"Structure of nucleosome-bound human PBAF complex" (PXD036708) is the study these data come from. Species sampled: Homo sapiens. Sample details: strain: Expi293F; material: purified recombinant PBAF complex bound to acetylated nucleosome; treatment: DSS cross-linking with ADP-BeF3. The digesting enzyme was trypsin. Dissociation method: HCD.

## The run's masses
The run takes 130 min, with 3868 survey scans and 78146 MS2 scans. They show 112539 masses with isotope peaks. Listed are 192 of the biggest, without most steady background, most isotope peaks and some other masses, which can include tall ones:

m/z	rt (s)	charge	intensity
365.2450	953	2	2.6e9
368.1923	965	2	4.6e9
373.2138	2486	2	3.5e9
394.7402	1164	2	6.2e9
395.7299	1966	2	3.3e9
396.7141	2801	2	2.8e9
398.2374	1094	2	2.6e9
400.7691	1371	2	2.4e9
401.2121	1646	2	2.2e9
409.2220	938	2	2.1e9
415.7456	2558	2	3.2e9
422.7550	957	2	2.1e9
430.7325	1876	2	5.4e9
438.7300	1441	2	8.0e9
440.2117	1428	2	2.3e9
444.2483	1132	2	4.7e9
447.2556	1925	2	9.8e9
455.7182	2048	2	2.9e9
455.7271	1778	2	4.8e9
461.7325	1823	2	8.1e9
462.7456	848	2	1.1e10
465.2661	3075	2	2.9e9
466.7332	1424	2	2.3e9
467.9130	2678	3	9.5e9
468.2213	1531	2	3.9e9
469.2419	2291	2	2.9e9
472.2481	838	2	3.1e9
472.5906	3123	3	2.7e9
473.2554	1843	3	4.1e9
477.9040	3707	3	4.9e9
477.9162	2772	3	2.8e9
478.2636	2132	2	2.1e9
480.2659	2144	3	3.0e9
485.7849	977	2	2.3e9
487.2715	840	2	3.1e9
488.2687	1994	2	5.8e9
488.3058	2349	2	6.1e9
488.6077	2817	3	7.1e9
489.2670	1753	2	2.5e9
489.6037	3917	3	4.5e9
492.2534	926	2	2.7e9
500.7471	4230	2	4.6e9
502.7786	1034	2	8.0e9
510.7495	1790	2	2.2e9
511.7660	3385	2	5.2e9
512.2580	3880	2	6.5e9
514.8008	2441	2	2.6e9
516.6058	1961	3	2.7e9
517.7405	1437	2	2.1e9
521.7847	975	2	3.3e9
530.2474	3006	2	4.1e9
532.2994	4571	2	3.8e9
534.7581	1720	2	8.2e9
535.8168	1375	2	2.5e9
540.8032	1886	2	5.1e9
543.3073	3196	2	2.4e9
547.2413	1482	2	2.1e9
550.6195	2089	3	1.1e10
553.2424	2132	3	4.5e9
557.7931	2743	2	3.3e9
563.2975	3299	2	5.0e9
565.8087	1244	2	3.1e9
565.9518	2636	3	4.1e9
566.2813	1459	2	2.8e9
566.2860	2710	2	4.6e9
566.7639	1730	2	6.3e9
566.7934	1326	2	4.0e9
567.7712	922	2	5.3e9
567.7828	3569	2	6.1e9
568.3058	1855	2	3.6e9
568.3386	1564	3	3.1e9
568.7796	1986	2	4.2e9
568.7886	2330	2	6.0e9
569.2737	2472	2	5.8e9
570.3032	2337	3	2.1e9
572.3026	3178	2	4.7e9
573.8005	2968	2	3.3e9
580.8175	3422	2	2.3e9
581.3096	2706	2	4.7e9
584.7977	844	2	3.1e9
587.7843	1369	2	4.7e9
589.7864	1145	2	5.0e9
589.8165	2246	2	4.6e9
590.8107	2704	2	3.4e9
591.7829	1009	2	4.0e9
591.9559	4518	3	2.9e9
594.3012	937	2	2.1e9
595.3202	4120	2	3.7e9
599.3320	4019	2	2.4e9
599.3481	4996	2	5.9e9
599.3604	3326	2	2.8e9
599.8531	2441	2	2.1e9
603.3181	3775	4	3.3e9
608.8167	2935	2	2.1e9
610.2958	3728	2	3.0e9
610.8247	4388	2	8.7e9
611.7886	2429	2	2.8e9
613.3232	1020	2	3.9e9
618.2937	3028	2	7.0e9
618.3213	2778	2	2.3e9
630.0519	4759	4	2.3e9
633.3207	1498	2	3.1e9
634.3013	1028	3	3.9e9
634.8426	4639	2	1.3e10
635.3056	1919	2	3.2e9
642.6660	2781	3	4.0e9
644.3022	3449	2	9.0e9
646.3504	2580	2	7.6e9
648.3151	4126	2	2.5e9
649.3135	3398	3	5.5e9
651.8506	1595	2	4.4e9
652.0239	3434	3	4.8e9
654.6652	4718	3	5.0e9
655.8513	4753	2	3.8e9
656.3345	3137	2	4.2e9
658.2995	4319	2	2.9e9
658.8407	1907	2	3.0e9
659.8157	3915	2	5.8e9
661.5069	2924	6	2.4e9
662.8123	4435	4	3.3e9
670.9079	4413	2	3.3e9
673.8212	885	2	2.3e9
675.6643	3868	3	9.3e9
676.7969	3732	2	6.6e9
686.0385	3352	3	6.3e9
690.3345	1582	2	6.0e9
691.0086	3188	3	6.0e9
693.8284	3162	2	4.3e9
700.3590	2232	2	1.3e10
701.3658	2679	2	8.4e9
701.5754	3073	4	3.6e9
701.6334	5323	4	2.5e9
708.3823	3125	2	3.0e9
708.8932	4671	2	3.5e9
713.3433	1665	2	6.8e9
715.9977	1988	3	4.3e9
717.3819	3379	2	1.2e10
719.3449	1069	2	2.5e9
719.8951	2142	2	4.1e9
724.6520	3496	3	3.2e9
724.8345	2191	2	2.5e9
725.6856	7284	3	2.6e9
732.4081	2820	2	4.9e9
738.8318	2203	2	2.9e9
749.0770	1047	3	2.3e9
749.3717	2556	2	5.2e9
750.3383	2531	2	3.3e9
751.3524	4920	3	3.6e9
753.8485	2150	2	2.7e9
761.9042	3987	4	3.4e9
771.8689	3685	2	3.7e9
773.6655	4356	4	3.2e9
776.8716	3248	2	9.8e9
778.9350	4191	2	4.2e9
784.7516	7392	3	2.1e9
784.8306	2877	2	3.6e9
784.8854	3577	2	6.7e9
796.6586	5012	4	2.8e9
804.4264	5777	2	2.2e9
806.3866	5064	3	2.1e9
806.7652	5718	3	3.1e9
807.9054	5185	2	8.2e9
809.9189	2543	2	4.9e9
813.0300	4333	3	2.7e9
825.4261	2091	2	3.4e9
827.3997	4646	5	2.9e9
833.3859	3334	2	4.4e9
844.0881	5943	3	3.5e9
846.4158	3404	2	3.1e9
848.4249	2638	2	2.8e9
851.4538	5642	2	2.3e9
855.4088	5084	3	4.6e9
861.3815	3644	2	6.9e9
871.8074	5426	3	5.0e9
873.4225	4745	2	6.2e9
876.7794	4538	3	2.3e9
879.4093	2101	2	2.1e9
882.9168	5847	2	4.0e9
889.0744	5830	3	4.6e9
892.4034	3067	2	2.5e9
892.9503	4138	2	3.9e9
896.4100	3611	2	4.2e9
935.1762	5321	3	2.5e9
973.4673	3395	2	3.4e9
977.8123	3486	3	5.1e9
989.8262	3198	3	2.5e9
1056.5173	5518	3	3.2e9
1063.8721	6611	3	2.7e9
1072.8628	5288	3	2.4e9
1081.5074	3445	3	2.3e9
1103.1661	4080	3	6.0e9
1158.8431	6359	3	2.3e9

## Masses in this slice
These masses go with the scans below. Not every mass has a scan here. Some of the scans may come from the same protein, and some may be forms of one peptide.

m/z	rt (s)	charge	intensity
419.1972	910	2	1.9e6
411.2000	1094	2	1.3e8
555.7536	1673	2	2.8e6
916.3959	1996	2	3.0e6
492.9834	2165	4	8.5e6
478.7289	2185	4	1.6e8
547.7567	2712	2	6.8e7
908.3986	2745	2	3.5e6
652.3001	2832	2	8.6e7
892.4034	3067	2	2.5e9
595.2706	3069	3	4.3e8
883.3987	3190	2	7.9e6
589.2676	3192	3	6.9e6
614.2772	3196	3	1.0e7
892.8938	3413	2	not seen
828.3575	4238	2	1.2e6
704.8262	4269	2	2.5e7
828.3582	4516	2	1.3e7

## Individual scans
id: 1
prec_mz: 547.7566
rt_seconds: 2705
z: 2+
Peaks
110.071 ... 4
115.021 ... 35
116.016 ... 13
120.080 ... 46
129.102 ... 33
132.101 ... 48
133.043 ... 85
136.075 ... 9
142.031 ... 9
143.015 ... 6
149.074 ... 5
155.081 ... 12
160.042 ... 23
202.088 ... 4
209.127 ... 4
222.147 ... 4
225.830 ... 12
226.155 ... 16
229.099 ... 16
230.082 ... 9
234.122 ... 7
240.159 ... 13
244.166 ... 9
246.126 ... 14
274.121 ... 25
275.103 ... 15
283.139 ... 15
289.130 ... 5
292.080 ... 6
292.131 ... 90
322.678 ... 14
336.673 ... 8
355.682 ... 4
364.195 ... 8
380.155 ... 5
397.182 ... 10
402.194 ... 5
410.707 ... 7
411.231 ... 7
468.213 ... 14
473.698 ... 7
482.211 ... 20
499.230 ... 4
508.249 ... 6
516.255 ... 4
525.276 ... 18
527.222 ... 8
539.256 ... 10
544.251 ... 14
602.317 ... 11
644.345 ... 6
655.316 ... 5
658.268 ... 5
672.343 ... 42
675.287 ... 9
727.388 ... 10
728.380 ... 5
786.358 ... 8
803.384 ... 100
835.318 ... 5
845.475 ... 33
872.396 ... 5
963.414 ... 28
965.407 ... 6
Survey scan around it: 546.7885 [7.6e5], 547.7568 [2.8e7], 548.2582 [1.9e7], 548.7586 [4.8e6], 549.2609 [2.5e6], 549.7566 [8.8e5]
Best hit: KPGQNFMC[Carbamidomethyl]L
Assignment confidence: 0.99
Source protein: AT-rich interactive domain-containing protein 2 (ARID2, Q68CP9)
Fragment assignments:
| m/z | ion |
|---|---|
| 132.101 | y1 +L |
| 292.131 | y2 +C[Carbamidomethyl] |
| 226.155 | b2 +KP |
| 411.231 | b4 +GQ |
| 525.276 | b5 +N |
| 672.343 | b6 +F |
| 336.673 | b6^2 |
| 803.384 | b7 +M |
| 402.194 | b7^2 |
| 963.414 | b8 +C[Carbamidomethyl] |
| 482.211 | b8^2 |
| 274.121 | y2-18 |
| 209.127 | b2-17 |
| 508.249 | b5-17 |
| 655.316 | b6-17 |
| 786.358 | b7-17 |
| 473.698 | b8-17^2 |
| 644.345 | a6 |
| 155.081 | PG internal |
| 283.139 | PGQ internal |
| 397.182 | PGQN internal |
| 544.251 | PGQNF internal |
| 675.287 | PGQNFM internal |
| 120.080 | imm. F |
| 133.043 | imm. C(cam) |

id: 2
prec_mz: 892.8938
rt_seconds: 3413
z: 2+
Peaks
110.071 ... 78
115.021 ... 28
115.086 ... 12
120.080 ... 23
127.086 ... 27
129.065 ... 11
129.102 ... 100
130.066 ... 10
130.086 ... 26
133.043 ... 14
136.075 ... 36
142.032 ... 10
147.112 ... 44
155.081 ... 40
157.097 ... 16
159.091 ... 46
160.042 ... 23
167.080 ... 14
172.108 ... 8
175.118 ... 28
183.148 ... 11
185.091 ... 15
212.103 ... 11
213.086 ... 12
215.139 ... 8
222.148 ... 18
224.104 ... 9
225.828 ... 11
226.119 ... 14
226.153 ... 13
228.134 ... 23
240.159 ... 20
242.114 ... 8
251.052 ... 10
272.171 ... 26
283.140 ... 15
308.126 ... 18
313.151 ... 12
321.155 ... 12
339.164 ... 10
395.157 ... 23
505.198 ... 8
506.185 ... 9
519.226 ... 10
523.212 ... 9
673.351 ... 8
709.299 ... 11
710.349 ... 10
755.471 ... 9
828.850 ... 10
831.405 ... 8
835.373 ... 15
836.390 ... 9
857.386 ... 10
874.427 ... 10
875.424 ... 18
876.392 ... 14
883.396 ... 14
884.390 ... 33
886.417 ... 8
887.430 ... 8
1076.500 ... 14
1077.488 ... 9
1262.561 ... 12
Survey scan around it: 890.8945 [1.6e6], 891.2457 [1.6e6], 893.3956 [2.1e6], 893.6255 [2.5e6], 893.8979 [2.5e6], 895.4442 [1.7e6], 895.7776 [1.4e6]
Best hit: none found

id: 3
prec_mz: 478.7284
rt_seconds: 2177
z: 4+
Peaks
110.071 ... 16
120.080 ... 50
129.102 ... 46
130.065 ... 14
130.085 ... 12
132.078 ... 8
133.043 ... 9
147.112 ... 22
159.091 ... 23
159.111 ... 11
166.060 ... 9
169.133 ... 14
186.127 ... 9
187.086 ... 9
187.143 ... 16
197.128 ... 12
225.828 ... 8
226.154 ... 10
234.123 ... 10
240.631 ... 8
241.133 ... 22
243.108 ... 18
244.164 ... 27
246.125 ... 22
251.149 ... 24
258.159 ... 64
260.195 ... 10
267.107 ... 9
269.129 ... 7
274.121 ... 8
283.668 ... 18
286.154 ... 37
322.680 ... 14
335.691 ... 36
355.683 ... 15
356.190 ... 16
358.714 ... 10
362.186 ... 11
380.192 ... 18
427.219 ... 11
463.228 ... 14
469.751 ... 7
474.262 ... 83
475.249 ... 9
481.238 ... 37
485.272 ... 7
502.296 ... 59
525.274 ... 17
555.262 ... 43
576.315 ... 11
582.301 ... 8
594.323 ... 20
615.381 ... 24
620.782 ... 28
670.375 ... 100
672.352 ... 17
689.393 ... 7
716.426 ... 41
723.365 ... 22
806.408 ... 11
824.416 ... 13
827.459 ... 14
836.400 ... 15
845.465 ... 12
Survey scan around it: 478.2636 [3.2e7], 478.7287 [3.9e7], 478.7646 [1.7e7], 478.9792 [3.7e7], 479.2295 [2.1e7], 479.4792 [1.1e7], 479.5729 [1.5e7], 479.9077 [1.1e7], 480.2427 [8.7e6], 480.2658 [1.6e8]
Relative to scan 1, the neutral mass is about 817.39 Da heavier. The peaks in common include scan 1's b2, b5 and b6.
Best hit: KPGQNFMC[Carbamidomethyl]LWQSC[Carbamidomethyl]KK
Assignment confidence: 0.99
Source protein: AT-rich interactive domain-containing protein 2 (ARID2, Q68CP9)
Fragment assignments:
| m/z | ion |
|---|---|
| 147.112 | y1 +K |
| 836.400 | y6 |
| 475.249 | y7^2 +L |
| 555.262 | y8^2 +C[Carbamidomethyl] |
| 620.782 | y9^2 +M |
| 226.154 | b2 +KP |
| 525.274 | b5 +GQN |
| 672.352 | b6 +F |
| 129.102 | y1-18 |
| 130.085 | y1-17 |
| 120.080 | imm. F |
| 133.043 | imm. C(cam) |
| 159.091 | imm. W |

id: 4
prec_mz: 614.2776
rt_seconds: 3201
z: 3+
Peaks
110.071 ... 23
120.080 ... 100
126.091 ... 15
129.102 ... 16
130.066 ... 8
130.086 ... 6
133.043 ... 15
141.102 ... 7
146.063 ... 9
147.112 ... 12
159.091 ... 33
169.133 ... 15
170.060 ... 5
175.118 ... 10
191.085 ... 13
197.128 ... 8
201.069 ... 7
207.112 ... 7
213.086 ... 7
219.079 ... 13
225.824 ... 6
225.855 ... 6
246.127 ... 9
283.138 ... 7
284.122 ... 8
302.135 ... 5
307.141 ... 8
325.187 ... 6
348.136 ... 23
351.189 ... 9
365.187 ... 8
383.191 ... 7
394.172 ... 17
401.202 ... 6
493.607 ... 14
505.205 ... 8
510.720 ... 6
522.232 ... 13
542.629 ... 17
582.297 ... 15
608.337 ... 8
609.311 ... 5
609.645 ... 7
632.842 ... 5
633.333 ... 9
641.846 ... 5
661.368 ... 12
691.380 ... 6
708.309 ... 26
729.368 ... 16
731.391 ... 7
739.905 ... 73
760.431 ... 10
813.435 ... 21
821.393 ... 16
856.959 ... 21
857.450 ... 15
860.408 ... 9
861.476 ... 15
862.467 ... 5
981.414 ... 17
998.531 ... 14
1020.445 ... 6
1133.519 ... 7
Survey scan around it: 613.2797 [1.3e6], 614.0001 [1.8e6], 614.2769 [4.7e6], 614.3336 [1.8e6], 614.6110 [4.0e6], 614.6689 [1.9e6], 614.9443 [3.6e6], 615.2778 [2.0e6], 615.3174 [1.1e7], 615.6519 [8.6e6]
Best hit: K[Carbamidomethyl]PGQNFMC[Carbamidomethyl]LWQSC[Carbamidomethyl]K
Assignment confidence: 0.20
Next best: [Carbamidomethyl]-KPGQNFMC[Carbamidomethyl]LWQSC[Carbamidomethyl]K [0.15]
Too few site-determining ions to place the modification firmly.
Source protein: AT-rich interactive domain-containing protein 2 (ARID2, Q68CP9), if the peptide is right
Fragment assignments for the leading candidate:
| m/z | ion |
|---|---|
| 147.112 | y1 +K |
| 307.141 | y2 +C[Carbamidomethyl] |
| 394.172 | y3 +S |
| 522.232 | y4 +Q |
| 708.309 | y5 +W |
| 821.393 | y6 +L |
| 981.414 | y7 +C[Carbamidomethyl] |
| 582.297 | b5 |
| 729.368 | b6 +F |
| 365.187 | b6^2 |
| 860.408 | b7 +M |
| 1020.445 | b8 +C[Carbamidomethyl] |
| 510.720 | b8^2 |
| 1133.519 | b9 +L |
| 129.102 | y1-18 |
| 130.086 | y1-17 |
| 505.205 | y4-17 |
| 283.138 | b5-17^2 |
| 120.080 | imm. F |
| 133.043 | imm. C(cam) |
| 159.091 | imm. W |

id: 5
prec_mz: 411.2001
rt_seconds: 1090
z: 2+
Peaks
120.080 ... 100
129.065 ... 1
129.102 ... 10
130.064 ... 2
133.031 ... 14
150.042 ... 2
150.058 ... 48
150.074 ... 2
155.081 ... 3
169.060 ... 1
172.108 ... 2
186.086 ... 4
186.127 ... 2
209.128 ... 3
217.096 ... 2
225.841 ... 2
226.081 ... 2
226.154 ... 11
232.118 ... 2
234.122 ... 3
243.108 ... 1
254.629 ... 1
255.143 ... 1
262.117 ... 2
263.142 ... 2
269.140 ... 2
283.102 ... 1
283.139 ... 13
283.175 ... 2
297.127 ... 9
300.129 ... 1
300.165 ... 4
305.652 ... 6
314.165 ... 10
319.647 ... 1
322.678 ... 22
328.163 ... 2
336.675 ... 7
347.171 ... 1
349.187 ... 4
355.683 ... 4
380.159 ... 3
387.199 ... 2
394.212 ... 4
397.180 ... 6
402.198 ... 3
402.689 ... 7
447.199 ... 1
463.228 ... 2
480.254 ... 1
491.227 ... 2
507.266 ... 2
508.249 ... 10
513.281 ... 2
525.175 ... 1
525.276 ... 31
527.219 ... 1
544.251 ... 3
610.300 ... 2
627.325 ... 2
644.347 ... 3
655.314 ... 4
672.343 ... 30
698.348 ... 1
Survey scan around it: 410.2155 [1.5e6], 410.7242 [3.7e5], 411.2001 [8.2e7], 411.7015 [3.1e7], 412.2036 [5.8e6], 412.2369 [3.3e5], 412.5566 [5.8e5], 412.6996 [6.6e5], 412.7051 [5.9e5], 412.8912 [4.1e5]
Against scan 1, the neutral mass is about 273.11 Da lighter. The peaks in common include scan 1's b2, b5, b6 and b6^2.
Best hit: KPGQNFM
Assignment confidence: 0.75
Source protein: AT-rich interactive domain-containing protein 2 (ARID2, Q68CP9), if the peptide is right
Fragment assignments:
| m/z | ion |
|---|---|
| 150.058 | y1 +M |
| 297.127 | y2 +F |
| 226.154 | b2 +KP |
| 283.175 | b3 +G |
| 525.276 | b5 +QN |
| 263.142 | b5^2 |
| 672.343 | b6 +F |
| 336.675 | b6^2 |
| 209.128 | b2-17 |
| 507.266 | b5-18 |
| 508.249 | b5-17 |
| 254.629 | b5-17^2 |
| 655.314 | b6-17 |
| 328.163 | b6-17^2 |
| 644.347 | a6 |
| 402.198 | prec-18^2 |
| 402.689 | prec-17^2 |
| 155.081 | PG internal |
| 186.086 | GQ internal |
| 234.122 | NF-28 internal |
| 243.108 | QN internal |
| 262.117 | NF internal |
| 283.139 | PGQ internal |
| 300.129 | GQN internal |
| 397.180 | PGQN internal |
| 447.199 | GQNF internal |
| 544.251 | PGQNF internal |
| 120.080 | imm. F |

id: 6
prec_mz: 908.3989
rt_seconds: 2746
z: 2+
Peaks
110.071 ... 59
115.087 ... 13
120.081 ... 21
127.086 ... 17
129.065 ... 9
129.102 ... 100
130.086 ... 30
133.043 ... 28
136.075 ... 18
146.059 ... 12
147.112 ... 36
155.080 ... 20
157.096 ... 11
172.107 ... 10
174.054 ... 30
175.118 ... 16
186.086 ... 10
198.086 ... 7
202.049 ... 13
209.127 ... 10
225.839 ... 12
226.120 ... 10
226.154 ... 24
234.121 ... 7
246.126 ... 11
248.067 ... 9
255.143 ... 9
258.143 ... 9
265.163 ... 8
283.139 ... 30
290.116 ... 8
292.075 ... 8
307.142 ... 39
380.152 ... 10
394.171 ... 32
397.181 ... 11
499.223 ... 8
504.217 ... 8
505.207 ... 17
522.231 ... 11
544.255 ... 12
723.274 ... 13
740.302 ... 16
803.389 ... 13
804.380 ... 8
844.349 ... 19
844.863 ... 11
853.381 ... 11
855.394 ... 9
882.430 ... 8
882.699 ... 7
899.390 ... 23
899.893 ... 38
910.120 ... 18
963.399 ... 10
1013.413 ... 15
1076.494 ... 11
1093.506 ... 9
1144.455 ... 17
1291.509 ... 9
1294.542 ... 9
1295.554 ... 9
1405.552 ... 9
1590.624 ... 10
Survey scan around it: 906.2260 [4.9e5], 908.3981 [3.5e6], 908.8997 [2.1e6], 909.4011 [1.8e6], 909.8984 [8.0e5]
Against scan 3, this peptide measures about 96.10 Da lighter. The peaks in common include scan 3's b2 and y1. Shifted by that mass: scan 3's y6 to 740.302 (y5 here).
Best hit: KPGQNFMC[Carbamidomethyl]LW[Dioxidation]QSC[Carbamidomethyl]K
Assignment confidence: 0.90
Source protein: AT-rich interactive domain-containing protein 2 (ARID2, Q68CP9)
Fragment assignments:
| m/z | ion |
|---|---|
| 147.112 | y1 +K |
| 307.142 | y2 +C[Carbamidomethyl] |
| 394.171 | y3 +S |
| 522.231 | y4 +Q |
| 740.302 | y5 +W[Dioxidation] |
| 853.381 | y6 +L |
| 1013.413 | y7 +C[Carbamidomethyl] |
| 1144.455 | y8 +M |
| 1291.509 | y9 +F |
| 1405.552 | y10 +N |
| 1590.624 | y12 +GQ |
| 844.349 | y13^2 +P |
| 226.154 | b2 +KP |
| 803.389 | b7 |
| 963.399 | b8 +C[Carbamidomethyl] |
| 1076.494 | b9 +L |
| 1294.542 | b10 +W[Dioxidation] |
| 129.102 | y1-18 |
| 130.086 | y1-17 |
| 290.116 | y2-17 |
| 504.217 | y4-18 |
| 505.207 | y4-17 |
| 723.274 | y5-17 |
| 209.127 | b2-17 |
| 265.163 | b3-18 |
| 899.390 | prec-18^2 |
| 899.893 | prec-17^2 |
| 127.086 | PG-28 internal |
| 155.080 | PG internal |
| 186.086 | GQ internal |
| 248.067 | SC[Carbamidomethyl] internal |
| 283.139 | PGQ internal |
| 292.075 | MC[Carbamidomethyl] internal |
| 397.181 | PGQN internal |
| 120.081 | imm. F |
| 133.043 | imm. C(cam) |
| 1295.554 | b10 M+1 |

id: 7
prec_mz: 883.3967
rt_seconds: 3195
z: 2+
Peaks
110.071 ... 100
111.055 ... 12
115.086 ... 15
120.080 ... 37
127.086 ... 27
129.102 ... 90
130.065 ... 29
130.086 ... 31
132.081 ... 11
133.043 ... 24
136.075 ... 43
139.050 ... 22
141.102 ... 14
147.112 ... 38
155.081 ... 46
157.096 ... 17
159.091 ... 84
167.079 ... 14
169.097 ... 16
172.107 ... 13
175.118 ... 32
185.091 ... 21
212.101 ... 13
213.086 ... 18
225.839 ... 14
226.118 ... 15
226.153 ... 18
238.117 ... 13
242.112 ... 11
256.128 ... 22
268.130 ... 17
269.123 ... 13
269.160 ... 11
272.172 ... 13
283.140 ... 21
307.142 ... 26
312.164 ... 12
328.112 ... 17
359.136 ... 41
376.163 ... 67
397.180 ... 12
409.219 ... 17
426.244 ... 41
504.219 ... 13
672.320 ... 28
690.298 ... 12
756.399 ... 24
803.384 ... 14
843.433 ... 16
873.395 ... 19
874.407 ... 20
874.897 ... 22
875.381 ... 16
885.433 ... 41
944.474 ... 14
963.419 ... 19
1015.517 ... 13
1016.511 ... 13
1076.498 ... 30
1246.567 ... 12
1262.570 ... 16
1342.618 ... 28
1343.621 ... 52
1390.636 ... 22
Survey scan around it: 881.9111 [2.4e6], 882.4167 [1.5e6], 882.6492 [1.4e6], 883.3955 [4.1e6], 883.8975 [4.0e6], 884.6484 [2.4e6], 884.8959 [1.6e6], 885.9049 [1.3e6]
Relative to scan 6, this peptide measures about 50.00 Da lighter. The peaks in common include that scan's b2, b7, b8, b9, y1 and y2. Shifted by that mass: that scan's y5 to 690.298.
Best hit: KPGQNFMC[Carbamidomethyl]LWQS[Dehydrated]C[Carbamidomethyl]K
Assignment confidence: 0.90
Source protein: AT-rich interactive domain-containing protein 2 (ARID2, Q68CP9)
Fragment assignments:
| m/z | ion |
|---|---|
| 147.112 | y1 +K |
| 307.142 | y2 +C[Carbamidomethyl] |
| 376.163 | y3 +S[Dehydrated] |
| 504.219 | y4 +Q |
| 690.298 | y5 +W |
| 226.153 | b2 +KP |
| 803.384 | b7 |
| 963.419 | b8 +C[Carbamidomethyl] |
| 1076.498 | b9 +L |
| 1262.570 | b10 +W |
| 1390.636 | b11 +Q |
| 129.102 | y1-18 |
| 130.086 | y1-17 |
| 359.136 | y3-17 |
| 283.140 | PGQ internal |
| 397.180 | PGQN internal |
| 120.080 | imm. F |
| 133.043 | imm. C(cam) |
| 159.091 | imm. W |

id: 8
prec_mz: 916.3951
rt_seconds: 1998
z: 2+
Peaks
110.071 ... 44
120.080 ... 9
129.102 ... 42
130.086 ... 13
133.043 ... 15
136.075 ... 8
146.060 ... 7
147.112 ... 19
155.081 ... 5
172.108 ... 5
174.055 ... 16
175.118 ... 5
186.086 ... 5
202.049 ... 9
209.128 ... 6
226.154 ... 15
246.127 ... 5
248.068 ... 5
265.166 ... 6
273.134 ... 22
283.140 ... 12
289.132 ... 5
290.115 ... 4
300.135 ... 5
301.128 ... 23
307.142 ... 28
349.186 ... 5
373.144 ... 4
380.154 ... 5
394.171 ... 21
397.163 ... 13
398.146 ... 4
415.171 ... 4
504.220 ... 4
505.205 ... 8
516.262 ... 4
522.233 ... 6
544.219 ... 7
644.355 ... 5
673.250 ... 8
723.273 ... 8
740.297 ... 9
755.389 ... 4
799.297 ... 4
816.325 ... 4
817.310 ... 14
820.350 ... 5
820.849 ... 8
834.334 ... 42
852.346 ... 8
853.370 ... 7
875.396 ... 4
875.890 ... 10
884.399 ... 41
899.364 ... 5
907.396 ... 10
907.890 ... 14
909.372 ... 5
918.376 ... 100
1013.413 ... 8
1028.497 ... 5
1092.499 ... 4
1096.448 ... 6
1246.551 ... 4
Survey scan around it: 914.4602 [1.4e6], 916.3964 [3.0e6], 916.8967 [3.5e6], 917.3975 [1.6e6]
Compared with scan 6, this peptide measures about 15.99 Da heavier. The peaks in common include that scan's b2, y1, y2, y3, y4, y5 and y7. Moved by the same mass, divided by the ion's charge: scan 6's b9 to 1092.499, y13^2 to 852.346.
Best hit: KPGQNFM[Oxidation]C[Carbamidomethyl]LW[Dioxidation]QSC[Carbamidomethyl]K
Assignment confidence: 0.90
Source protein: AT-rich interactive domain-containing protein 2 (ARID2, Q68CP9)
Fragment assignments:
| m/z | ion |
|---|---|
| 147.112 | y1 +K |
| 307.142 | y2 +C[Carbamidomethyl] |
| 394.171 | y3 +S |
| 522.233 | y4 +Q |
| 740.297 | y5 +W[Dioxidation] |
| 1013.413 | y7 +C[Carbamidomethyl]L |
| 852.346 | y13^2 |
| 226.154 | b2 +KP |
| 1092.499 | b9 |
| 129.102 | y1-18 |
| 130.086 | y1-17 |
| 289.132 | y2-18 |
| 290.115 | y2-17 |
| 504.220 | y4-18 |
| 505.205 | y4-17 |
| 723.273 | y5-17 |
| 1096.448 | y8-64 |
| 820.350 | y13-64^2 |
| 209.128 | b2-17 |
| 265.166 | b3-18 |
| 1028.497 | b9-64 |
| 834.334 | b13-18^2 |
| 884.399 | prec-64^2 |
| 907.396 | prec-18^2 |
| 907.890 | prec-17^2 |
| 283.140 | PGQ internal |
| 120.080 | imm. F |
| 133.043 | imm. C(cam) |
| 820.849 | y13-64^2 M+1 |

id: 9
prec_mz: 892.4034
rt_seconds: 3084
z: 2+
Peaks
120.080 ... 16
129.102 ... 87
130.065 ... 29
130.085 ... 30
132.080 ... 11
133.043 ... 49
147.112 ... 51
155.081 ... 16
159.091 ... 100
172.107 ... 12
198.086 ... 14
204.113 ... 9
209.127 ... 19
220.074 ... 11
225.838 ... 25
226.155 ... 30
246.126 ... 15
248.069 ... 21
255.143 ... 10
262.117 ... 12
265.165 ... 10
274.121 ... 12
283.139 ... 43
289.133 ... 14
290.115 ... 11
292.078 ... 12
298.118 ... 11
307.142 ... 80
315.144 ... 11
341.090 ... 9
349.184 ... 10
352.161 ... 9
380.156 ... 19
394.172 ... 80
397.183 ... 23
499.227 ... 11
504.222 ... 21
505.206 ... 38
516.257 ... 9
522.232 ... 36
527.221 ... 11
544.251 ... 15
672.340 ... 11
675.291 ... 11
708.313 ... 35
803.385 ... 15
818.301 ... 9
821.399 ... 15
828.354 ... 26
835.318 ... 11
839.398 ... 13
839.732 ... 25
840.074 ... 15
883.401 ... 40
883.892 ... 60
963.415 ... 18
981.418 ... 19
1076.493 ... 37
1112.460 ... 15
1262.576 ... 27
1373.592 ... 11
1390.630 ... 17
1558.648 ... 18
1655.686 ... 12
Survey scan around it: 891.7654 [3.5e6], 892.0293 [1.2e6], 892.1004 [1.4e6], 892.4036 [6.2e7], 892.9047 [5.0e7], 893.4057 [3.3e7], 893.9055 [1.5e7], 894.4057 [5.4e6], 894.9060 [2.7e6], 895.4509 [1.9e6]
Against scan 7, this peptide measures about 18.01 Da heavier. The peaks in common include that scan's b2, b7, b8, b9, b10, b11, y1 and y2. Shifted by that mass: that scan's y3 to 394.172, y4 to 522.232, y5 to 708.313.
Best hit: KPGQNFMC[Carbamidomethyl]LWQSC[Carbamidomethyl]K
Assignment confidence: 0.99
Source protein: AT-rich interactive domain-containing protein 2 (ARID2, Q68CP9)
Fragment assignments:
| m/z | ion |
|---|---|
| 147.112 | y1 +K |
| 307.142 | y2 +C[Carbamidomethyl] |
| 394.172 | y3 +S |
| 522.232 | y4 +Q |
| 708.313 | y5 +W |
| 821.399 | y6 +L |
| 981.418 | y7 +C[Carbamidomethyl] |
| 1112.460 | y8 +M |
| 1373.592 | y10 +NF |
| 1558.648 | y12 +GQ |
| 1655.686 | y13 +P |
| 828.354 | y13^2 |
| 226.155 | b2 +KP |
| 672.340 | b6 |
| 803.385 | b7 +M |
| 963.415 | b8 +C[Carbamidomethyl] |
| 1076.493 | b9 +L |
| 1262.576 | b10 +W |
| 1390.630 | b11 +Q |
| 129.102 | y1-18 |
| 130.085 | y1-17 |
| 289.133 | y2-18 |
| 290.115 | y2-17 |
| 504.222 | y4-18 |
| 505.206 | y4-17 |
| 209.127 | b2-17 |
| 265.165 | b3-18 |
| 883.401 | prec-18^2 |
| 883.892 | prec-17^2 |
| 155.081 | PG internal |
| 220.074 | SC[Carbamidomethyl]-28 internal |
| 246.126 | C[Carbamidomethyl]L-28 internal |
| 248.069 | SC[Carbamidomethyl] internal |
| 262.117 | NF internal |
| 274.121 | C[Carbamidomethyl]L internal |
| 283.139 | PGQ internal |
| 292.078 | MC[Carbamidomethyl] internal |
| 315.144 | WQ internal |
| 397.183 | PGQN internal |
| 544.251 | PGQNF internal |
| 675.291 | PGQNFM internal |
| 120.080 | imm. F |
| 133.043 | imm. C(cam) |
| 159.091 | imm. W |

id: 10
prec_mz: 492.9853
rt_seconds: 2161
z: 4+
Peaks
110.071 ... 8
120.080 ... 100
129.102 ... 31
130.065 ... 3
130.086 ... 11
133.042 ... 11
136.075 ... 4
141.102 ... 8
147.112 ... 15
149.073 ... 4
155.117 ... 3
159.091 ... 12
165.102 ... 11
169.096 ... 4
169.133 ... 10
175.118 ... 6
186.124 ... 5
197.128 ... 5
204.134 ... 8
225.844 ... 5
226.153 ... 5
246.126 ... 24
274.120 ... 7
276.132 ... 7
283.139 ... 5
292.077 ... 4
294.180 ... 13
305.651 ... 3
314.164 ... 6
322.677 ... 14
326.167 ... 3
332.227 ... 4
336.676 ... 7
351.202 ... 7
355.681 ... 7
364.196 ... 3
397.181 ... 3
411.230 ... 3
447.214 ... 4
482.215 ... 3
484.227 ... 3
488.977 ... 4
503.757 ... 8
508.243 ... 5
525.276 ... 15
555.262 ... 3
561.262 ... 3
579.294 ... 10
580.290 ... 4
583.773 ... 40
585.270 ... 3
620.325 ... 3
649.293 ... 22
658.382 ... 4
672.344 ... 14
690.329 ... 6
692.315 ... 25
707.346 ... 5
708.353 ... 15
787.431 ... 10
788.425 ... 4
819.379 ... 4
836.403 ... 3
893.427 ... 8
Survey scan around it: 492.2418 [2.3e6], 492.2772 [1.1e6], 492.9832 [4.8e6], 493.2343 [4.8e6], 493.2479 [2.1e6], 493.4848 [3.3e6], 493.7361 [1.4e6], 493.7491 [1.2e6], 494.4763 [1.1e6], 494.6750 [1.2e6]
Against scan 3, this peptide measures about 57.03 Da heavier. Recurring here: that scan's b2, b5, b6 and y1. Moved by the same mass, divided by the ion's charge: that scan's y6 to 893.427, y7^2 to 503.757, y8^2 to 583.773, y9^2 to 649.293.
Best hit: KPGQNFMC[Carbamidomethyl]LWQSC[Carbamidomethyl]K[Carbamidomethyl]K
Assignment confidence: 0.70
Source protein: AT-rich interactive domain-containing protein 2 (ARID2, Q68CP9), if the peptide is right
Fragment assignments:
| m/z | ion |
|---|---|
| 147.112 | y1 +K |
| 332.227 | y2 +K[Carbamidomethyl] |
| 579.294 | y4 +SC[Carbamidomethyl] |
| 707.346 | y5 +Q |
| 893.427 | y6 +W |
| 447.214 | y6^2 |
| 503.757 | y7^2 +L |
| 583.773 | y8^2 +C[Carbamidomethyl] |
| 649.293 | y9^2 +M |
| 226.153 | b2 +KP |
| 411.230 | b4 +GQ |
| 525.276 | b5 +N |
| 672.344 | b6 +F |
| 336.676 | b6^2 |
| 482.215 | b8^2 +MC[Carbamidomethyl] |
| 129.102 | y1-18 |
| 130.086 | y1-17 |
| 690.329 | y5-17 |
| 508.243 | b5-17 |
| 246.126 | C[Carbamidomethyl]L-28 internal |
| 274.120 | C[Carbamidomethyl]L internal |
| 283.139 | PGQ internal |
| 292.077 | MC[Carbamidomethyl] internal |
| 397.181 | PGQN internal |
| 120.080 | imm. F |
| 133.042 | imm. C(cam) |
| 159.091 | imm. W |

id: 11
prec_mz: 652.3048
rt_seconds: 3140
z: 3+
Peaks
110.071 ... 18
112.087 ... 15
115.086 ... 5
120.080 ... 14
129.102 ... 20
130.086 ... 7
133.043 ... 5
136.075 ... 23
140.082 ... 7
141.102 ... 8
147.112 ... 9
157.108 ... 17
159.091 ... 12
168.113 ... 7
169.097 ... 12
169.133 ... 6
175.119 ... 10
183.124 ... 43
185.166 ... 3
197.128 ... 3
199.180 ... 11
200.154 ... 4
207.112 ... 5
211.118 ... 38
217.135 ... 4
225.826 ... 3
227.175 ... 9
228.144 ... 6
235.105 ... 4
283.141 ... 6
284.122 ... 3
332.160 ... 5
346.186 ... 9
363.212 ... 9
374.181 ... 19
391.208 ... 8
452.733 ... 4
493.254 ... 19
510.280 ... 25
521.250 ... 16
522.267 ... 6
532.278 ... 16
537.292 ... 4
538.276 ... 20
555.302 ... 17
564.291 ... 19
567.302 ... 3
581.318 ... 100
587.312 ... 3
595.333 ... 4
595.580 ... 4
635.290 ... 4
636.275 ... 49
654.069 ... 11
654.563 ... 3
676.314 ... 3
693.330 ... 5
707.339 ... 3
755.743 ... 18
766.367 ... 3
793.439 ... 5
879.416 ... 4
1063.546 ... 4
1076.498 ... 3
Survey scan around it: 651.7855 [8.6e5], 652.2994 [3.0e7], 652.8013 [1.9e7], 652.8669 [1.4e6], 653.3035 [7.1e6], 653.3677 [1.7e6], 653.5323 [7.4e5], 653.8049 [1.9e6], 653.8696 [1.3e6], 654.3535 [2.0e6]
Best hit: none found

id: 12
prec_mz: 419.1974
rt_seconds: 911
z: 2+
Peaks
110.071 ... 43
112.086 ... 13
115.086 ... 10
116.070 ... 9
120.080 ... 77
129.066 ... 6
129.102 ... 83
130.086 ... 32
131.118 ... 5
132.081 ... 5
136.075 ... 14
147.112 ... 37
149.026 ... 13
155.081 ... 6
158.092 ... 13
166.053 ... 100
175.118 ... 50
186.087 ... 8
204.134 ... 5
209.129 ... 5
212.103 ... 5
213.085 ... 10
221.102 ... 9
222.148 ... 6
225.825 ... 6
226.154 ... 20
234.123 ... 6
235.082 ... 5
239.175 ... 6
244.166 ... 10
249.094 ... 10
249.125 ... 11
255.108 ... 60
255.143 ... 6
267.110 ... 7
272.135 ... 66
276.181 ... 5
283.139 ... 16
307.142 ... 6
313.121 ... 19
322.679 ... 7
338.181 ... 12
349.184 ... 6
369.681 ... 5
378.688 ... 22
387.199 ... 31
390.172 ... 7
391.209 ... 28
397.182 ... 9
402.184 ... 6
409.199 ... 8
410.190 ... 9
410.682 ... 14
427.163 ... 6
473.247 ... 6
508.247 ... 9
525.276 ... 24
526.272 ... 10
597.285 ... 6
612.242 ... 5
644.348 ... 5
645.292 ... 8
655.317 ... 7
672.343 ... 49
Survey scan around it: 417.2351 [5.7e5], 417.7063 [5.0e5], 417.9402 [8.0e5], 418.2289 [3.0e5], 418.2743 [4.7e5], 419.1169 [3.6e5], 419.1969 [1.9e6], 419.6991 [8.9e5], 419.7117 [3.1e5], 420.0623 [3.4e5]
Compared with scan 1, this peptide measures about 257.12 Da lighter. The peaks in common include scan 1's b2, b5 and b6.
Best hit: KPGQNFM[Oxidation]
Assignment confidence: 0.95
Source protein: AT-rich interactive domain-containing protein 2 (ARID2, Q68CP9)
Fragment assignments:
| m/z | ion |
|---|---|
| 166.053 | y1 +M[Oxidation] |
| 313.121 | y2 +F |
| 427.163 | y3 +N |
| 612.242 | y5 +GQ |
| 226.154 | b2 +KP |
| 525.276 | b5 +GQN |
| 672.343 | b6 +F |
| 249.125 | y2-64 |
| 645.292 | y6-64 |
| 209.129 | b2-17 |
| 508.247 | b5-17 |
| 655.317 | b6-17 |
| 644.348 | a6 |
| 387.199 | prec-64^2 |
| 410.190 | prec-18^2 |
| 410.682 | prec-17^2 |
| 283.139 | PGQ internal |
| 397.182 | PGQN internal |
| 120.080 | imm. F |

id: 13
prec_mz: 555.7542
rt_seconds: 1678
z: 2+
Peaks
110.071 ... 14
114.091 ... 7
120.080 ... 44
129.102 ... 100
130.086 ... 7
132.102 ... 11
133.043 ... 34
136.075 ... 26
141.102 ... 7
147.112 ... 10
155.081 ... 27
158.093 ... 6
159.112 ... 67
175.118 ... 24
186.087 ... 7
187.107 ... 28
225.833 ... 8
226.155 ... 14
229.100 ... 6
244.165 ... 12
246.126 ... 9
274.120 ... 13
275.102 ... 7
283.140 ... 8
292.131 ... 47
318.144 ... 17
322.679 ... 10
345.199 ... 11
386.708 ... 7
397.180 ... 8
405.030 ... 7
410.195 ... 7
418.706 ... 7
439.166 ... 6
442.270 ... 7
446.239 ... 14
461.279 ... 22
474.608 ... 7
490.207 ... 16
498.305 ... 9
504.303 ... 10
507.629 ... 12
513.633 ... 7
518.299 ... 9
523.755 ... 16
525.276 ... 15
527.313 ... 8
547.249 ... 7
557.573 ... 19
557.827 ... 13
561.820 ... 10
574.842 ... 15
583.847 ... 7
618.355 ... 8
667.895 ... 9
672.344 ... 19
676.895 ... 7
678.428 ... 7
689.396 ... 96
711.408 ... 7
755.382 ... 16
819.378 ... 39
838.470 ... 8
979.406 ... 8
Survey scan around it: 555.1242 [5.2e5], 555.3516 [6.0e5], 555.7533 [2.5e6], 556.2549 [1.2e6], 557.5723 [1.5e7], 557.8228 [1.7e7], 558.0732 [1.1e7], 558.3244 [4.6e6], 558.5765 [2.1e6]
Compared with scan 1, the neutral mass is about 16.00 Da heavier. Shared peaks include that scan's b2, b5, b6, y1 and y2. Shifted by that mass, divided by the ion's charge: that scan's b7 to 819.378, b7^2 to 410.195, b8 to 979.406, b8^2 to 490.207.
Best hit: KPGQNFM[Oxidation]C[Carbamidomethyl]L
Assignment confidence: 0.99
Source protein: AT-rich interactive domain-containing protein 2 (ARID2, Q68CP9)
Fragment assignments:
| m/z | ion |
|---|---|
| 132.102 | y1 +L |
| 292.131 | y2 +C[Carbamidomethyl] |
| 439.166 | y3 +M[Oxidation] |
| 226.155 | b2 +KP |
| 525.276 | b5 +GQN |
| 672.344 | b6 +F |
| 819.378 | b7 +M[Oxidation] |
| 410.195 | b7^2 |
| 979.406 | b8 +C[Carbamidomethyl] |
| 490.207 | b8^2 |
| 114.091 | y1-18 |
| 274.120 | y2-18 |
| 755.382 | b7-64 |
| 523.755 | prec-64^2 |
| 283.140 | PGQ internal |
| 397.180 | PGQN internal |
| 120.080 | imm. F |
| 133.043 | imm. C(cam) |

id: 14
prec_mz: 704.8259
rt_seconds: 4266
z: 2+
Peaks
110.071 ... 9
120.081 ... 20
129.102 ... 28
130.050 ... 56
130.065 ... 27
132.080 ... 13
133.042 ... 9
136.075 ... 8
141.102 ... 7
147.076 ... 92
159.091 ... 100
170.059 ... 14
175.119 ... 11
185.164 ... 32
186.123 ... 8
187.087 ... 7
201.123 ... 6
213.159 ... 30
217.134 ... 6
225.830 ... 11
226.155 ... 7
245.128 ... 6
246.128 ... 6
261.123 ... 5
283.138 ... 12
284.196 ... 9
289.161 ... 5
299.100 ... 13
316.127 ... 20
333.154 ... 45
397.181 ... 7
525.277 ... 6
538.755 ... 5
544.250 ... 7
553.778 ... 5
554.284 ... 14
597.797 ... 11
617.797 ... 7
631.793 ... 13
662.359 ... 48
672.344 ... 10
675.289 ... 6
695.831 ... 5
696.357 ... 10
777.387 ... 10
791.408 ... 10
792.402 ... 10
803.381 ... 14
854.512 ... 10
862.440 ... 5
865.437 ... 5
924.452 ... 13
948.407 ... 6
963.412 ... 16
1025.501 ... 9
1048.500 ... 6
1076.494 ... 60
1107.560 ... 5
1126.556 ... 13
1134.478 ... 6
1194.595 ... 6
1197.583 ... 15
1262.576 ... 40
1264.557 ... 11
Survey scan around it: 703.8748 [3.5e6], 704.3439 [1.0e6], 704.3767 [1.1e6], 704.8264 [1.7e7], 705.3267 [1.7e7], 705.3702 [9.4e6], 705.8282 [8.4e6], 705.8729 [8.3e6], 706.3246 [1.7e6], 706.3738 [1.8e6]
Against scan 1, the neutral mass is about 314.14 Da heavier. Recurring here: scan 1's b2, b5, b6, b7 and b8.
Best hit: KPGQNFMC[Carbamidomethyl]LWQ
Assignment confidence: 0.99
Source protein: AT-rich interactive domain-containing protein 2 (ARID2, Q68CP9)
Fragment assignments:
| m/z | ion |
|---|---|
| 147.076 | y1 +Q |
| 333.154 | y2 +W |
| 226.155 | b2 +KP |
| 525.277 | b5 +GQN |
| 672.344 | b6 +F |
| 803.381 | b7 +M |
| 963.412 | b8 +C[Carbamidomethyl] |
| 1076.494 | b9 +L |
| 538.755 | b9^2 |
| 1262.576 | b10 +W |
| 631.793 | b10^2 |
| 130.050 | y1-17 |
| 316.127 | y2-17 |
| 1048.500 | a9 |
| 283.138 | PGQ internal |
| 397.181 | PGQN internal |
| 544.250 | PGQNF internal |
| 675.289 | PGQNFM internal |
| 120.081 | imm. F |
| 133.042 | imm. C(cam) |
| 159.091 | imm. W |

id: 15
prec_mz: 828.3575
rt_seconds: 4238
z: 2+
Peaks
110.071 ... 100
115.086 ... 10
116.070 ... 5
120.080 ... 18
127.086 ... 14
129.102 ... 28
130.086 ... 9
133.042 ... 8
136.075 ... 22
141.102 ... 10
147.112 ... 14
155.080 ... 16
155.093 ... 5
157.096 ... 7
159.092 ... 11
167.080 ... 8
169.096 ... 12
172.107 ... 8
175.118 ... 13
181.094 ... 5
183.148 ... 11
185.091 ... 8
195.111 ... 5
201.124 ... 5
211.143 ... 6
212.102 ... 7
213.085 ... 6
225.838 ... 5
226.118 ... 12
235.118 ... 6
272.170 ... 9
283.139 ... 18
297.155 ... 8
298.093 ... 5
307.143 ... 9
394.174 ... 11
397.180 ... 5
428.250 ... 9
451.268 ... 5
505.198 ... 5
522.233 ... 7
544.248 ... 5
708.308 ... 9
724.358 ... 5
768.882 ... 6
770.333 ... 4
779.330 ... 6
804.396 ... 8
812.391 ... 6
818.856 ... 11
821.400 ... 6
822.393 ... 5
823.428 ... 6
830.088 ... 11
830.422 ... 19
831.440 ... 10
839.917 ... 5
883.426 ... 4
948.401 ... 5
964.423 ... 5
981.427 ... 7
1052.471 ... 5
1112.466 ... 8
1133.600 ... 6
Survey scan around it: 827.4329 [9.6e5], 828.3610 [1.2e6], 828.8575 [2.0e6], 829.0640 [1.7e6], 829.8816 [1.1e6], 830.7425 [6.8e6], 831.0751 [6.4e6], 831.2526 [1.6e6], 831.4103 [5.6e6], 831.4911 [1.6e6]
Against scan 9, the neutral mass is about 128.09 Da lighter. Recurring here: scan 9's y1, y2, y3, y4, y5, y6, y7 and y8. Shifted by that mass: that scan's b6 to 544.248 (b5 here), b9 to 948.401 (b8 here).
Best hit: PGQNFMC[Carbamidomethyl]LWQSC[Carbamidomethyl]K
Assignment confidence: 0.99
Source protein: AT-rich interactive domain-containing protein 2 (ARID2, Q68CP9)
Fragment assignments:
| m/z | ion |
|---|---|
| 147.112 | y1 +K |
| 307.143 | y2 +C[Carbamidomethyl] |
| 394.174 | y3 +S |
| 522.233 | y4 +Q |
| 708.308 | y5 +W |
| 821.400 | y6 +L |
| 981.427 | y7 +C[Carbamidomethyl] |
| 1112.466 | y8 +M |
| 155.080 | b2 +PG |
| 283.139 | b3 +Q |
| 397.180 | b4 +N |
| 544.248 | b5 +F |
| 948.401 | b8 +MC[Carbamidomethyl]L |
| 129.102 | y1-18 |
| 130.086 | y1-17 |
| 127.086 | a2 |
| 120.080 | imm. F |
| 133.042 | imm. C(cam) |
| 159.092 | imm. W |

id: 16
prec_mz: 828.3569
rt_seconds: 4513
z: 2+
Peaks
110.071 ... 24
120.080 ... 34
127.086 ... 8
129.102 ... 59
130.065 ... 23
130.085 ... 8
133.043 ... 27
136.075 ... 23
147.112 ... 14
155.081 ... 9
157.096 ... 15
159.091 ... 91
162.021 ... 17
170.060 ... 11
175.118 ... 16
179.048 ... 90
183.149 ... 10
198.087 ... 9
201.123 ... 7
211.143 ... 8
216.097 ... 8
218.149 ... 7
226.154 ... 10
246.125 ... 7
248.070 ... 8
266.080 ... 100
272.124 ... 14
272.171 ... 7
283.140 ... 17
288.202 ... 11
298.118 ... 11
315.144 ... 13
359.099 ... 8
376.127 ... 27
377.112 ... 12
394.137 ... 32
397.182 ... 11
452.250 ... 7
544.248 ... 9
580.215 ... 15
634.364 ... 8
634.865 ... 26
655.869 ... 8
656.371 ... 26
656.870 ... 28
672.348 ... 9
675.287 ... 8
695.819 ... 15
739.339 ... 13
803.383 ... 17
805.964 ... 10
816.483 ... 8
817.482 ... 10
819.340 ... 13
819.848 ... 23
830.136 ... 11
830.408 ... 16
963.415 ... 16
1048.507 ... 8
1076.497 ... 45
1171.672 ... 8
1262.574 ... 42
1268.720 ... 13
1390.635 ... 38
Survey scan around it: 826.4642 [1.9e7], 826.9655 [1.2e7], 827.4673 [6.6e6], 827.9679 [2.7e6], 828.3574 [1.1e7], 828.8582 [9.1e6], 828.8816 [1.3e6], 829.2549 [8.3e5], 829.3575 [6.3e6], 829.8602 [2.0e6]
Against scan 9, this peptide measures about 128.09 Da lighter. Recurring here: that scan's b2, b6, b7, b8, b9, b10 and b11. Moved by the same mass: that scan's y2 to 179.048 (y1 here), y3 to 266.080 (y2 here), y4 to 394.137 (y3 here), y5 to 580.215 (y4 here).
Best hit: KPGQNFMC[Carbamidomethyl]LWQSC[Carbamidomethyl]
Assignment confidence: 0.99
Source protein: AT-rich interactive domain-containing protein 2 (ARID2, Q68CP9)
Fragment assignments:
| m/z | ion |
|---|---|
| 179.048 | y1 +C[Carbamidomethyl] |
| 266.080 | y2 +S |
| 394.137 | y3 +Q |
| 580.215 | y4 +W |
| 226.154 | b2 +KP |
| 672.348 | b6 |
| 803.383 | b7 +M |
| 963.415 | b8 +C[Carbamidomethyl] |
| 1076.497 | b9 +L |
| 1262.574 | b10 +W |
| 1390.635 | b11 +Q |
| 695.819 | b11^2 |
| 739.339 | b12^2 +S |
| 248.070 | y2-18 |
| 376.127 | y3-18 |
| 377.112 | y3-17 |
| 675.287 | y5-18 |
| 1048.507 | a9 |
| 819.848 | prec-17^2 |
| 127.086 | PG-28 internal |
| 155.081 | PG internal |
| 198.087 | QS-18 internal |
| 216.097 | QS internal |
| 283.140 | PGQ internal |
| 315.144 | WQ internal |
| 397.182 | PGQN internal |
| 544.248 | PGQNF internal |
| 120.080 | imm. F |
| 133.043 | imm. C(cam) |
| 159.091 | imm. W |

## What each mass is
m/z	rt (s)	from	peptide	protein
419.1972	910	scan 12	KPGQNFM[Oxidation]	ARID2
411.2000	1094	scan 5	KPGQNFM (uncertain)	ARID2, if the peptide is right
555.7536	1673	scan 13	KPGQNFM[Oxidation]C[Carbamidomethyl]L	ARID2
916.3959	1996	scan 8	KPGQNFM[Oxidation]C[Carbamidomethyl]LW[Dioxidation]QSC[Carbamidomethyl]K	ARID2
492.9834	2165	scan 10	KPGQNFMC[Carbamidomethyl]LWQSC[Carbamidomethyl]K[Carbamidomethyl]K (uncertain)	ARID2, if the peptide is right
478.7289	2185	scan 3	KPGQNFMC[Carbamidomethyl]LWQSC[Carbamidomethyl]KK	ARID2
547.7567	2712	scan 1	KPGQNFMC[Carbamidomethyl]L	ARID2
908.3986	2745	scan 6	KPGQNFMC[Carbamidomethyl]LW[Dioxidation]QSC[Carbamidomethyl]K	ARID2
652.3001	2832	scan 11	unlabelled	-
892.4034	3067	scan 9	KPGQNFMC[Carbamidomethyl]LWQSC[Carbamidomethyl]K	ARID2
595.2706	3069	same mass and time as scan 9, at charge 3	KPGQNFMC[Carbamidomethyl]LWQSC[Carbamidomethyl]K	ARID2
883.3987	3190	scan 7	KPGQNFMC[Carbamidomethyl]LWQS[Dehydrated]C[Carbamidomethyl]K	ARID2
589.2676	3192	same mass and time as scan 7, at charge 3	KPGQNFMC[Carbamidomethyl]LWQS[Dehydrated]C[Carbamidomethyl]K	ARID2
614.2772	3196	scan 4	K[Carbamidomethyl]PGQNFMC[Carbamidomethyl]LWQSC[Carbamidomethyl]K (only a guess)	ARID2, if the peptide is right
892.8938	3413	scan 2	unlabelled	-
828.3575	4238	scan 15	PGQNFMC[Carbamidomethyl]LWQSC[Carbamidomethyl]K	ARID2
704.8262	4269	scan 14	KPGQNFMC[Carbamidomethyl]LWQ	ARID2
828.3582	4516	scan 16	KPGQNFMC[Carbamidomethyl]LWQSC[Carbamidomethyl]	ARID2

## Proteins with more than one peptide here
- Scans 1, 3, 6, 7, 8, 9, 12, 13, 14, 15 and 16: 7 peptides of AT-rich interactive domain-containing protein 2 (ARID2, Q68CP9). These scans cover residues 1627-1641 of its 1835 residues. Scans 4, 5 and 10 may belong here too.